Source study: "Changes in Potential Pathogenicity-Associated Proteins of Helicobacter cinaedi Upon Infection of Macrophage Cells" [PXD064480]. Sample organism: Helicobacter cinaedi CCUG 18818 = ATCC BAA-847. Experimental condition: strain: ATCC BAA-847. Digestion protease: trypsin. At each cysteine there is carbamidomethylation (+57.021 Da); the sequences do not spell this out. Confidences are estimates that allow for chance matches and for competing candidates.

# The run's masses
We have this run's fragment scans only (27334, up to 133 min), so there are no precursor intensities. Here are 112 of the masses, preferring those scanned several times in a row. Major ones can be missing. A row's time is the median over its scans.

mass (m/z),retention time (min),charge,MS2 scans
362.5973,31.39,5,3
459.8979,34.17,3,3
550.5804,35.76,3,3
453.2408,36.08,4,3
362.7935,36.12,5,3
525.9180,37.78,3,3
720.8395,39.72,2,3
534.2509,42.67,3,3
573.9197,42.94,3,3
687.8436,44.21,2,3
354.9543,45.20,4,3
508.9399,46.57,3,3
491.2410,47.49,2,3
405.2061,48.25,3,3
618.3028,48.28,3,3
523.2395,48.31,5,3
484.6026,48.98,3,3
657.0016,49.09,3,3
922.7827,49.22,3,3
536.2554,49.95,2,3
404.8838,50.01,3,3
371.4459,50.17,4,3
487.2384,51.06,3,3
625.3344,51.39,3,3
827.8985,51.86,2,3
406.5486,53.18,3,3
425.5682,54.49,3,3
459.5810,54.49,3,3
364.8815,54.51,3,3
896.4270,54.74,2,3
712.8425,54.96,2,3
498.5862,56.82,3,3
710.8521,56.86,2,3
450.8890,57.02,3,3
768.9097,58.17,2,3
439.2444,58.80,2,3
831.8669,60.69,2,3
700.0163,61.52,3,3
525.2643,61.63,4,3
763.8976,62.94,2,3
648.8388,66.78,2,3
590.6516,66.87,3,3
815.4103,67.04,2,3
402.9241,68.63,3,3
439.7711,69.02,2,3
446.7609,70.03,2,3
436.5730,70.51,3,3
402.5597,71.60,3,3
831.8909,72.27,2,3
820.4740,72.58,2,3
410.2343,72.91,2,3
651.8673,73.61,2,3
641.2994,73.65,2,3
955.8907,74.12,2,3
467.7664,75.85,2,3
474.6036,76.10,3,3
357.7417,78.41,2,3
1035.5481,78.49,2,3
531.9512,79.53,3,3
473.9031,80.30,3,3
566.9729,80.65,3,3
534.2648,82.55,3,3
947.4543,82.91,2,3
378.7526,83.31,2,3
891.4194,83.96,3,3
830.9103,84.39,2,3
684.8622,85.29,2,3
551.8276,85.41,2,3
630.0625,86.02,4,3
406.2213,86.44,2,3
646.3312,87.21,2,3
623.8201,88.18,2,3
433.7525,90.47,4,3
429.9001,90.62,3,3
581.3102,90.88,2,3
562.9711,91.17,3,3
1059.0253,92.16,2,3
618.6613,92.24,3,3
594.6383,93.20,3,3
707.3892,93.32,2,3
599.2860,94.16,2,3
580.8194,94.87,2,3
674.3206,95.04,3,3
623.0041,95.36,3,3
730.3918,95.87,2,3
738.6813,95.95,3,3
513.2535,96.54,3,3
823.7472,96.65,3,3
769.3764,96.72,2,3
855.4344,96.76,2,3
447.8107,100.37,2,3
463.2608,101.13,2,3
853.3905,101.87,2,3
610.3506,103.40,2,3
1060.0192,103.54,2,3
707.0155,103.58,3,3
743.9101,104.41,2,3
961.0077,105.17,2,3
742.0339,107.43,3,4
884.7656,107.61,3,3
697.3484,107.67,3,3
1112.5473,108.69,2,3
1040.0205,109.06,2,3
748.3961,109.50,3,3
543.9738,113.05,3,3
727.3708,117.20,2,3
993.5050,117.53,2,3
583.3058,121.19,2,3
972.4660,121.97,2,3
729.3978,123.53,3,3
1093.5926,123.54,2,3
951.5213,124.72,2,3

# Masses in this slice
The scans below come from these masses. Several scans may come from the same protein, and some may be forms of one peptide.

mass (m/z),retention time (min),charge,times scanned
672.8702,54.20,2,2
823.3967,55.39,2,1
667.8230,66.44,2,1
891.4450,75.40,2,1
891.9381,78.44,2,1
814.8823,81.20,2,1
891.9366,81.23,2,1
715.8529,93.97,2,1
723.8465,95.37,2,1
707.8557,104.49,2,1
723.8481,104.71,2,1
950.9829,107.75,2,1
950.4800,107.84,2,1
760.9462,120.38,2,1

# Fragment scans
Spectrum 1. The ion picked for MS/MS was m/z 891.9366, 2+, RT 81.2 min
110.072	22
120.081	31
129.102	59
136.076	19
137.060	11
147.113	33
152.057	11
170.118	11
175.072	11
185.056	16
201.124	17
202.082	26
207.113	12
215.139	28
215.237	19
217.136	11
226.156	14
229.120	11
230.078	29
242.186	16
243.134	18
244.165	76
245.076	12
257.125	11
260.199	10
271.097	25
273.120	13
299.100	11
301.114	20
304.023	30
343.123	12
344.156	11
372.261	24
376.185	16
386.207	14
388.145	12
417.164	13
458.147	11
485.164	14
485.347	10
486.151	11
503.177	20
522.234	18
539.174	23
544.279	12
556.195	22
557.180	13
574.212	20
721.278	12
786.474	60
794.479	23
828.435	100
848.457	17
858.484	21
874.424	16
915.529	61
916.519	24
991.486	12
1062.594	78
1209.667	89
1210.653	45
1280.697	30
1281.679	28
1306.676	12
Suggested sequence: DSNN[+0.9840]AAFFSANSALKPK (85%); DSN[+0.9840]NAAFFSANSALKPK (10%)
These differ only in where the modification sits.
Marked peaks (best match):
y1+ +K	147.11
y2+ +P	244.17
y3+ +K	372.26
y4+ +L	485.35
y9+	915.53
y10+ +F	1062.59
y11+ +F	1209.67
y12+ +A	1280.70
b5+	503.18
b6+ +A	574.21
b7+ +F	721.28
y1-H2O+	129.10
y2-H2O+	226.16
b2-H2O+	185.06
b3-H2O+	299.10
b5-H2O+	485.16
b5-NH3+	486.15
b6-H2O+	556.20
b6-NH3+	557.18
a2+	175.07
int SAN	273.12
int NN[+0.9840]A	301.11
int ANSA	344.16
int NSAL	386.21
int SNN[+0.9840]A	388.15
imm F	120.08

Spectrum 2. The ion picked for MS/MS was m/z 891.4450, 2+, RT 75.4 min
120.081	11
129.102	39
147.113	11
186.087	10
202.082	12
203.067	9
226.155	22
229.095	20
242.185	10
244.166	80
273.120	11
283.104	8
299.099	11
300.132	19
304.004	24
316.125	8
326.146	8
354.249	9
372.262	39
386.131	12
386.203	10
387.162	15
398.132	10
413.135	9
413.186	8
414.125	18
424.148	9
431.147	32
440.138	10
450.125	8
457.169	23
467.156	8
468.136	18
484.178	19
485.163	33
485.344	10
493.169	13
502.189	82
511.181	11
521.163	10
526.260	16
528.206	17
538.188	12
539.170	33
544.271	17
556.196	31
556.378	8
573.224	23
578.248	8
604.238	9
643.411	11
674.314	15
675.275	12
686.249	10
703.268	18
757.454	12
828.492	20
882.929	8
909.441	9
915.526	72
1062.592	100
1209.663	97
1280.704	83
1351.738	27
Against scan 1, this peptide measures about 0.98 Da lighter. Shared peaks include scan 1's y1+, y2+, y3+, y4+, y9+, y10+, y11+ and y12+. Moved by the same mass: scan 1's b5+ to 502.19, b6+ to 573.22.
Suggested sequence: DSNNAAFFSANSALKPK (99%)
Marked peaks:
y1+ +K	147.11
y2+ +P	244.17
y3+ +K	372.26
y4+ +L	485.34
y5+ +A	556.38
y6+ +S	643.41
y7+ +N	757.45
y8+ +A	828.49
y9+ +S	915.53
y10+ +F	1062.59
y11+ +F	1209.66
y12+ +A	1280.70
y13+ +A	1351.74
b2+ +DS	203.07
b4+ +NN	431.15
b5+ +A	502.19
b6+ +A	573.22
y1-H2O+	129.10
y2-H2O+	226.16
y3-H2O+	354.25
b3-H2O+	299.10
b4-H2O+	413.14
b4-NH3+	414.13
b5-H2O+	484.18
b5-NH3+	485.16
b6-NH3+	556.20
b7-NH3+	703.27
precursor-NH3++	882.93
int NA	186.09
int SN	202.08
int LK	242.19
int SAN	273.12
int NNA	300.13
int SNN	316.13
int NSAL	386.20
int SNNA	387.16
imm F	120.08

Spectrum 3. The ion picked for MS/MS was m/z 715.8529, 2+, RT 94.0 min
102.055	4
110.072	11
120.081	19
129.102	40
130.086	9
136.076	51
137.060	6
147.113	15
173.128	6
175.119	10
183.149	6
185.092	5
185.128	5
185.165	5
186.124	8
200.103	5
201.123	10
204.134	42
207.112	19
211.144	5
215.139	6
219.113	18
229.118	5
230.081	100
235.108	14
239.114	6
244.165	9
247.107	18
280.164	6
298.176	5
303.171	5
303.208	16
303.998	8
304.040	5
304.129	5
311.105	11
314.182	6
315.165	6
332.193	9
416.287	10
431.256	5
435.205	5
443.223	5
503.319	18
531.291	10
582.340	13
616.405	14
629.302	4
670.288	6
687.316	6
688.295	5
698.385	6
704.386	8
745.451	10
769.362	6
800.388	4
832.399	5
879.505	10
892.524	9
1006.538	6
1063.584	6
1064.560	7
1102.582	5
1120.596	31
Suggested sequence: YM[+15.9949]GGNFELSLVGK (99%)
Marked peaks:
y1+ +K	147.11
y2+ +G	204.13
y3+ +V	303.21
y4+ +L	416.29
y5+ +S	503.32
y6+ +L	616.41
y7+ +E	745.45
y8+ +F	892.52
y9+ +N	1006.54
y10+ +G	1063.58
y11+ +G	1120.60
b2+ +YM[+15.9949]	311.11
y1-H2O+	129.10
y1-NH3+	130.09
y2-H2O+	186.12
y11-H2O+	1102.58
b2-CH4SO+	247.11
b3-CH4SO+	304.13
imm E	102.06
imm F	120.08
imm Y	136.08

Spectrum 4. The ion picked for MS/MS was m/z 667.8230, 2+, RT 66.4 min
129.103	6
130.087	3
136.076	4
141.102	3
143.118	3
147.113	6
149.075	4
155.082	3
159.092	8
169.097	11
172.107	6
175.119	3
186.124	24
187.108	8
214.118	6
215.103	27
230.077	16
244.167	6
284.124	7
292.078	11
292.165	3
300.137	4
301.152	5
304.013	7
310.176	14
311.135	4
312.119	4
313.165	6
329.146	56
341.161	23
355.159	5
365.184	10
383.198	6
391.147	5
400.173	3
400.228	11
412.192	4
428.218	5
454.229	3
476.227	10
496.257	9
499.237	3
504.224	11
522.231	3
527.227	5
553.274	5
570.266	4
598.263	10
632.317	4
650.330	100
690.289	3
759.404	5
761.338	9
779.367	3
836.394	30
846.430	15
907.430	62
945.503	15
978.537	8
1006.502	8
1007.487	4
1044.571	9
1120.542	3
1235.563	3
Suggested sequence: VDNVAGEPGWYK (99%)
Marked peaks:
y1+ +K	147.11
y2+ +Y	310.18
y3+ +W	496.26
y4+ +G	553.27
y5+ +P	650.33
y6+ +E	779.37
y7+ +G	836.39
y8+ +A	907.43
y9+ +V	1006.50
y10+ +N	1120.54
y11+ +D	1235.56
b2+ +VD	215.10
b3+ +N	329.15
b4+ +V	428.22
y1-H2O+	129.10
y1-NH3+	130.09
y2-H2O+	292.17
b3-H2O+	311.14
b3-NH3+	312.12
a2+	187.11
a3+	301.15
int PG	155.08
int NV-CO	186.12
int NV	214.12
int DN	230.08
int GEP	284.12
int PGW	341.16
int AGEP	355.16
int PGWY	504.22
imm Y	136.08
imm W	159.09
Likely interfering peptide: MCVVSGGEIVER, charge 2, m/z 668.32; its peaks: y1+ 175.12, b2+ 292.08, b3+ 391.15, y7+ 759.40, y8+ 846.43, y9+ 945.50, y10+ 1044.57

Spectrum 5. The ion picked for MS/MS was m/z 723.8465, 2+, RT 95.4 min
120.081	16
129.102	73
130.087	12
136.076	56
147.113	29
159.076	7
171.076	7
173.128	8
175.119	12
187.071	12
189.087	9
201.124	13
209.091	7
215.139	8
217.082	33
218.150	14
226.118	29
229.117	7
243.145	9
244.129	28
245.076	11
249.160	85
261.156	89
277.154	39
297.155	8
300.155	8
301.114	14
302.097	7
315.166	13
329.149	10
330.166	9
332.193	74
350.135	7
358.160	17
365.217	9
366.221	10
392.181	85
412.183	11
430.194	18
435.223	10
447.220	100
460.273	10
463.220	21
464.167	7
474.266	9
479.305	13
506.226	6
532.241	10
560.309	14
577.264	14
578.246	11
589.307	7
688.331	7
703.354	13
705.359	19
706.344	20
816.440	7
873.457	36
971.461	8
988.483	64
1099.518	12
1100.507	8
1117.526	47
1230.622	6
Suggested sequence: TDIEN[+0.9840]GLNEWVR (99%)
Marked peaks:
y1+ +R	175.12
y3+ +WV	460.27
y4+ +E	589.31
y5+ +N	703.35
y6+ +L	816.44
y7+ +G	873.46
y8+ +N[+0.9840]	988.48
y9+ +E	1117.53
y10+ +I	1230.62
b2+ +TD	217.08
b3+ +I	330.17
y8-NH3+	971.46
y9-H2O+	1099.52
y9-NH3+	1100.51
a2+	189.09
int EN[+0.9840]G	302.10
int DIE	358.16

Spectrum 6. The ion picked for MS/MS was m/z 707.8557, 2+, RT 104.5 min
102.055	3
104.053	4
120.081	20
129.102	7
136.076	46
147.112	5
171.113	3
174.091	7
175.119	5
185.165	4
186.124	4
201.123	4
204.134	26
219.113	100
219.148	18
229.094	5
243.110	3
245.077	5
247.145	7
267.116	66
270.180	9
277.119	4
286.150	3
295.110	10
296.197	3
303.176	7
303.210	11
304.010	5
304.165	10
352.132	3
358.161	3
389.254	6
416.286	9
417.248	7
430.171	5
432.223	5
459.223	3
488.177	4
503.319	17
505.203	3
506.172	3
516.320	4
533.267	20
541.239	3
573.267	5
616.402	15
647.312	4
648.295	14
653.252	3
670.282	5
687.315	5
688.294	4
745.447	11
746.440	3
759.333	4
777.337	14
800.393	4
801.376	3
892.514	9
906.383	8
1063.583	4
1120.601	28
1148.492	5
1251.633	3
Compared with scan 3, the neutral mass is about 15.99 Da lighter. The peaks in common include scan 3's y2+, y4+, y5+, y6+, y7+, y8+, y10+ and y11+. Moved by the same mass: scan 3's b2+ to 295.11.
Suggested sequence: YMGGNFELSLVGK (99%)
Marked peaks:
y1+ +K	147.11
y2+ +G	204.13
y4+ +LV	416.29
y5+ +S	503.32
y6+ +L	616.40
y7+ +E	745.45
y8+ +F	892.51
y10+ +GN	1063.58
y11+ +G	1120.60
y12+ +M	1251.63
b2+ +YM	295.11
b3+ +G	352.13
y1-H2O+	129.10
y2-H2O+	186.12
b5-NH3+	506.17
a2+	267.12
int LS	201.12
int GGN	229.09
int LVG	270.18
int FE	277.12
imm E	102.06
imm M	104.05
imm F	120.08
imm Y	136.08
Likely interfering peptide: FVGLVIDEVNQEENTEQR, charge 3, m/z 707.01; its peaks: y1+ 175.12, b2+ 247.15, y2+ 303.18, b3+ 304.17, b4+ 417.25, y3+ 432.22, b5+ 516.32, y4+ 533.27, y5+ 647.31

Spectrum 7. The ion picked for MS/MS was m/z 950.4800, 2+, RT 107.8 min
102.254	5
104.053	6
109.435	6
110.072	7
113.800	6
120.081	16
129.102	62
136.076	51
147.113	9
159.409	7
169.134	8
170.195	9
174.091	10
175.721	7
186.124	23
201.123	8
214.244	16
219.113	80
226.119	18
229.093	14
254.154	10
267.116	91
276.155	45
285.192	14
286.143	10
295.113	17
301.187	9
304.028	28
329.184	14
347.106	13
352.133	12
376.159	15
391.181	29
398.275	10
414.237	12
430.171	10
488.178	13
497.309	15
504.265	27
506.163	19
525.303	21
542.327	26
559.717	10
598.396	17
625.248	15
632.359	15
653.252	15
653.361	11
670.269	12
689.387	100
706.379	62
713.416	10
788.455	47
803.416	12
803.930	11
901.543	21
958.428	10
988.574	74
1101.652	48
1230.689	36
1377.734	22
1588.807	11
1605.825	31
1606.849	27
Relative to scan 6, the neutral mass is about 485.25 Da heavier. Shared peaks include scan 6's b2+ and b3+. Shifted by that mass: that scan's y1+ to 632.36 (y5+ here), y2+ to 689.39 (y6+ here), y4+ to 901.54 (y8+ here), y5+ to 988.57 (y9+ here), y6+ to 1101.65 (y10+ here).
Suggested sequence: YMGGNFELSLVGKLDKE (99%)
Marked peaks:
y2+ +KE	276.16
y3+ +D	391.18
y4+ +L	504.27
y5+ +K	632.36
y6+ +G	689.39
y7+ +V	788.46
y8+ +L	901.54
y9+ +S	988.57
y10+ +L	1101.65
y11+ +E	1230.69
y15+	1605.83
y15++	803.42
b2+ +YM	295.11
b3+ +G	352.13
b6+ +GNF	670.27
y10-H2O++	542.33
y15-NH3+	1588.81
b5-NH3+	506.16
a2+	267.12
int GK	186.12
int LS	201.12
int GGN	229.09
int VGK	285.19
int GGNF	376.16
int LVGK	398.28
int GKLD	414.24
imm M	104.05
imm F	120.08
imm Y	136.08

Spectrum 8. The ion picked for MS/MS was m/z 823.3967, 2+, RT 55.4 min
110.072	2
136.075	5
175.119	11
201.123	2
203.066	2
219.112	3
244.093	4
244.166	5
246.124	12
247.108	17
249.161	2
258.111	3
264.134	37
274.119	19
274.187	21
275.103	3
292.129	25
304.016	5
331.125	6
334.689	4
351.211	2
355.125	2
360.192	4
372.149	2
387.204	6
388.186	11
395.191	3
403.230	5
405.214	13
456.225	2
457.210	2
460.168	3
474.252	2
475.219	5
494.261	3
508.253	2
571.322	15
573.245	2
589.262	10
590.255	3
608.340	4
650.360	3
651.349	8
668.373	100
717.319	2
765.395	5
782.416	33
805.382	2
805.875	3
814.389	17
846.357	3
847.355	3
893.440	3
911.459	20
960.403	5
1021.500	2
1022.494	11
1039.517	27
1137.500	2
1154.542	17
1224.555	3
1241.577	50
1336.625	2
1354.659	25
Suggested sequence: QYISDQENPPAEVR (99%)
Marked peaks:
y1+ +R	175.12
y2+ +V	274.19
y3+ +E	403.23
y5+ +PA	571.32
y6+ +P	668.37
y7+ +N	782.42
y8+ +E	911.46
y9+ +Q	1039.52
y10+ +D	1154.54
y11+ +S	1241.58
y12+ +I	1354.66
b2+ +QY	292.13
b3+ +I	405.21
y6-H2O+	650.36
y6-NH3+	651.35
y7-NH3+	765.40
y8-H2O+	893.44
y9-H2O+	1021.50
y9-NH3+	1022.49
y11-NH3+	1224.56
b2-H2O+	274.12
b2-NH3+	275.10
b3-H2O+	387.20
b3-NH3+	388.19
b4-NH3+	475.22
b5-H2O+	589.26
b6-H2O+	717.32
b7-H2O+	846.36
b7-NH3+	847.36
b8-H2O+	960.40
a2+	264.13
precursor-H2O++	814.39
int IS	201.12
int SD	203.07
int DQ	244.09
int QE	258.11
int SDQ	331.13
int QEN	372.15
int PPAE	395.19
int SDQE	460.17
int PPAEV	494.26
imm Y	136.08

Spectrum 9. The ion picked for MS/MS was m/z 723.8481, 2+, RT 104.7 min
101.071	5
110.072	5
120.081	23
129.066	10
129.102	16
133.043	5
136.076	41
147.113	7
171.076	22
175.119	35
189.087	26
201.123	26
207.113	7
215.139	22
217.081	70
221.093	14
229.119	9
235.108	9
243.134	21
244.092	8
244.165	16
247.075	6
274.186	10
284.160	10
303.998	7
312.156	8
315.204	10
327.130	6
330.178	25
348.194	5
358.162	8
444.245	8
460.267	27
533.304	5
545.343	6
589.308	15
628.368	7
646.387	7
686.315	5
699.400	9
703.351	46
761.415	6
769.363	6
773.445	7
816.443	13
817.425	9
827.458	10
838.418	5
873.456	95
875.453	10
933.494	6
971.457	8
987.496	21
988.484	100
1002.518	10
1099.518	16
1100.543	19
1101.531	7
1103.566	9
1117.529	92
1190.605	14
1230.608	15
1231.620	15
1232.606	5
Same precursor as scan 5, but 9 min later. Recurring here: that scan's y3+, y4+, y5+, y6+, y7+, y8+, y9+ and y10+.
Suggested sequence: TDIEN[+0.9840]GLNEWVR (99%)
Marked peaks:
y1+ +R	175.12
y2+ +V	274.19
y3+ +W	460.27
y4+ +E	589.31
y5+ +N	703.35
y6+ +L	816.44
y7+ +G	873.46
y8+ +N[+0.9840]	988.48
y9+ +E	1117.53
y10+ +I	1230.61
b2+ +TD	217.08
y8-NH3+	971.46
y9-H2O+	1099.52
b3-H2O+	312.16
a2+	189.09
int DI-CO	201.12
int IE-CO	215.14
int DI	229.12
int IE	243.13
int NE	244.09
int DIE	358.16
y10+ M+1	1231.62

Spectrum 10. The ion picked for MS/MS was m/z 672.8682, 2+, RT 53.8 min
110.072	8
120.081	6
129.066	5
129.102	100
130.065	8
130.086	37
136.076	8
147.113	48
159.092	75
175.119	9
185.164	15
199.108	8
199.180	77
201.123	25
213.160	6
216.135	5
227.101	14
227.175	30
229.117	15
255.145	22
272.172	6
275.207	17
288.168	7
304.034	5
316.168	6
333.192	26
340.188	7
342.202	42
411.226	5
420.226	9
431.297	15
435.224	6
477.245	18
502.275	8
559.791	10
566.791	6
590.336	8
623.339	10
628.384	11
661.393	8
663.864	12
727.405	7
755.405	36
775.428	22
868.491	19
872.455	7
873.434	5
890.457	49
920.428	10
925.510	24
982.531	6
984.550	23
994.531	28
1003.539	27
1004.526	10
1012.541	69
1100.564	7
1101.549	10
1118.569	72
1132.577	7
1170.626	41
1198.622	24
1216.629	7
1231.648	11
Suggested sequence: VLQREEIGSWK (99%)
Marked peaks:
y1+ +K	147.11
y2+ +W	333.19
y3+ +S	420.23
y4+ +G	477.25
y5+ +I	590.34
y8+ +REE	1004.53
y9+ +Q	1132.58
y9++	566.79
y10++ +L	623.34
b2+ +VL	213.16
b6+	755.41
b7+ +I	868.49
b8+ +G	925.51
b9+ +S	1012.54
b10+ +W	1198.62
y1-H2O+	129.10
y1-NH3+	130.09
y2-NH3+	316.17
b9-H2O+	994.53
a2+	185.16
a6+	727.41
a9+	984.55
a10+	1170.63
precursor-H2O++	663.86
imm W	159.09

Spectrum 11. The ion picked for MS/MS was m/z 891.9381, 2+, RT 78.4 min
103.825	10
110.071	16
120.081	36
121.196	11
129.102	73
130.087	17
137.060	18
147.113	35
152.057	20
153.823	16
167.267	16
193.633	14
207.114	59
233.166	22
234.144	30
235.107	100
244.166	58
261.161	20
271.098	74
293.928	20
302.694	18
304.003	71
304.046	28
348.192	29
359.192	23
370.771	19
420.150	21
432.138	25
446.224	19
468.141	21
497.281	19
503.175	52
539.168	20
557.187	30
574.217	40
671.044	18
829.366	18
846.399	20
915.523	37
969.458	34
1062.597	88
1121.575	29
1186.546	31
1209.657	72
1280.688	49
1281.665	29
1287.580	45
Suggested sequence: DSN[+0.9840]NAAFFSANSALKPK (50%); DSNN[+0.9840]AAFFSANSALKPK (40%)
These differ only in where the modification sits.
Marked peaks (best match):
y1+ +K	147.11
y2+ +P	244.17
y9+	915.52
y10+ +F	1062.60
y11+ +F	1209.66
b4+	432.14
b5+ +A	503.18
b6+ +A	574.22
y1-H2O+	129.10
y1-NH3+	130.09
b6-NH3+	557.19
imm F	120.08

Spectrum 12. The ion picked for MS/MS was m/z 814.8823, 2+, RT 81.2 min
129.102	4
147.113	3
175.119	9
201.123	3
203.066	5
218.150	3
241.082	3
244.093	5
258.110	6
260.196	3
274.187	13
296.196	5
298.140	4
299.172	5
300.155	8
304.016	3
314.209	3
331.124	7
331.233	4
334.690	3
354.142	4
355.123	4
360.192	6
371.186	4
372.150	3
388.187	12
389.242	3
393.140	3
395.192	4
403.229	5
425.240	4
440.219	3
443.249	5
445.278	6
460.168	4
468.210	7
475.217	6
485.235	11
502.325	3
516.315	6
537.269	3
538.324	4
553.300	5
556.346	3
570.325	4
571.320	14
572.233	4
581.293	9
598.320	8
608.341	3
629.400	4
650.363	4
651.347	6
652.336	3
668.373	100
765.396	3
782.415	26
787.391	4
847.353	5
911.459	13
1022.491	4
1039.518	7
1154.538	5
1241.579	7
Against scan 8, this peptide measures about 17.03 Da lighter. Shared peaks include that scan's y3+, y5+, y6+, y7+, y8+, y9+, y10+ and y11+. Shifted by that mass: that scan's b3+ to 388.19.
Suggested sequence: [-17.0265]-QYISDQENPPAEVR (99%)
Marked peaks:
y1+ +R	175.12
y2+ +V	274.19
y3+ +E	403.23
y5+ +PA	571.32
y6+ +P	668.37
y7+ +N	782.42
y8+ +E	911.46
y9+ +Q	1039.52
y10+ +D	1154.54
y11+ +S	1241.58
b3+ +[-17.0265]-QYI	388.19
b4+ +S	475.22
b7+ +DQE	847.35
y6-H2O+	650.36
y6-NH3+	651.35
y7-NH3+	765.40
y9-NH3+	1022.49
b5-H2O+	572.23
a3+	360.19
int IS	201.12
int SD	203.07
int DQ	244.09
int QE	258.11
int PAE	298.14
int AEV	300.16
int SDQ	331.12
int QEN-H2O	354.14
int QEN	372.15
int PPAE	395.19
int SDQE	460.17

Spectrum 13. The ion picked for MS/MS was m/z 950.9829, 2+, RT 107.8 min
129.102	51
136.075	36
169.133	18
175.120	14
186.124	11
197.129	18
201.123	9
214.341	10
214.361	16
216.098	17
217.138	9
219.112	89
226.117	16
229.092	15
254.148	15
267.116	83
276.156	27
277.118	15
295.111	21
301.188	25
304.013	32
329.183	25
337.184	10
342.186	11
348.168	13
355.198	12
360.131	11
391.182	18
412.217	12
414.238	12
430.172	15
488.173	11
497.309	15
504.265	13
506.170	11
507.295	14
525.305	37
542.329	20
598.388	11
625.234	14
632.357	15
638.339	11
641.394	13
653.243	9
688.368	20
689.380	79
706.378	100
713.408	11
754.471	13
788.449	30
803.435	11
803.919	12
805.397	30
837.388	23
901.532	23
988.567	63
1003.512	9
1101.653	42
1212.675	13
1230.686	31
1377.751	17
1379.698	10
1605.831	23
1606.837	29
Suggested sequence: YMGGNFELSLVGKLDKE as its M+1 isotope (99%)
Marked peaks:
y2+ +KE	276.16
y3+ +D	391.18
y4+ +L	504.27
y5+ +K	632.36
y6+ +G	689.38
y7+ +V	788.45
y8+ +L	901.53
y9+ +S	988.57
y10+ +L	1101.65
y11+ +E	1230.69
y12+ +F	1377.75
y15+ +GGN	1605.83
y15++	803.44
b2+ +YM	295.11
y10-H2O++	542.33
y11-H2O+	1212.68
b5-NH3+	506.17
b6-NH3+	653.24
a2+	267.12
int GGN	229.09
int MGGN	360.13
imm Y	136.08
y15+ M+1	1606.84

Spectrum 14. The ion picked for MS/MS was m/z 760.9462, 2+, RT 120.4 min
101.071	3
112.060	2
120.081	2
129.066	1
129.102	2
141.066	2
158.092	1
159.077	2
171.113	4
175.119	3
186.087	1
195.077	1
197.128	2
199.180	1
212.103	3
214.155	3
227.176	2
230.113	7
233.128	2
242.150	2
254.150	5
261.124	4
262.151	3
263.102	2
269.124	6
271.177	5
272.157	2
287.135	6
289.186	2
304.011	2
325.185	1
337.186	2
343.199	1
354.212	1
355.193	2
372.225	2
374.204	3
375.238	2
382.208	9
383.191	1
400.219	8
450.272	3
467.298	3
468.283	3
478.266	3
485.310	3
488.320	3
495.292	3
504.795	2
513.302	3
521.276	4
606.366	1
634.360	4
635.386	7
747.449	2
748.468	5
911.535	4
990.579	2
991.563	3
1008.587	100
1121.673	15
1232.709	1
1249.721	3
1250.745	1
Suggested sequence: LGTQLPYIFLISR (99%)
Marked peaks:
y1+ +R	175.12
y2+ +S	262.15
y3+ +I	375.24
y4+ +L	488.32
y5+ +F	635.39
y6+ +I	748.47
y7+ +Y	911.54
y8+ +P	1008.59
y8++	504.80
y9+ +L	1121.67
y10+ +Q	1249.72
b2+ +LG	171.11
b3+ +T	272.16
b4+ +Q	400.22
b5+ +L	513.30
y1-NH3+	158.09
y8-H2O+	990.58
y8-NH3+	991.56
y10-NH3+	1232.71
b3-H2O+	254.15
b4-H2O+	382.21
b4-NH3+	383.19
b5-H2O+	495.29
a4+	372.23
a5+	485.31
int GT-H2O	141.07
int GT	159.08
int LI-CO	199.18
int TQ-H2O	212.10
int QL-CO	214.16
int LI	227.18
int TQ	230.11
int PY-CO	233.13
int QL	242.15
int PY	261.12
int GTQ-H2O	269.12
int GTQ	287.14
int TQL-H2O	325.19
int TQL	343.20
int PYIF	521.28
int PYIFL	634.36
int PYIFLI	747.45
imm Q	101.07
imm F	120.08

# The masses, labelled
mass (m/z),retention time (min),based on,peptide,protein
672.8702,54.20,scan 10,VLQREEIGSWK,evpB
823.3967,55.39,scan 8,QYISDQENPPAEVR,evpB
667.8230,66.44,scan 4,VDNVAGEPGWYK,evpB
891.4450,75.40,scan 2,DSNNAAFFSANSALKPK,evpB
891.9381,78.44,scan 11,DSN[+0.9840]NAAFFSANSALKPK (site uncertain),evpB
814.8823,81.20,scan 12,[-17.0265]-QYISDQENPPAEVR,evpB
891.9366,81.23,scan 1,DSNN[+0.9840]AAFFSANSALKPK (site uncertain),evpB
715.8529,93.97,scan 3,YM[+15.9949]GGNFELSLVGK,evpB
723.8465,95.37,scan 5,TDIEN[+0.9840]GLNEWVR,evpB
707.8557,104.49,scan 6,YMGGNFELSLVGK,evpB
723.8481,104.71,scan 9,TDIEN[+0.9840]GLNEWVR,evpB
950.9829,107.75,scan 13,YMGGNFELSLVGKLDKE as its M+1 isotope,evpB
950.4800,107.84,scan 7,YMGGNFELSLVGKLDKE,evpB
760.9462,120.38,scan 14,LGTQLPYIFLISR,evpB

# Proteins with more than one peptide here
- Scans 1, 2, 3, 4, 5, 6, 7, 8, 9, 10, 11, 12, 13 and 14: 8 peptides of Type VI secretion protein, EvpB/VC_A0108 family (evpB, A0AAI8MPS7). These scans cover residues 344-360, 377-389, 396-406, 409-434, 446-457 and 468-484 of its 484 residues.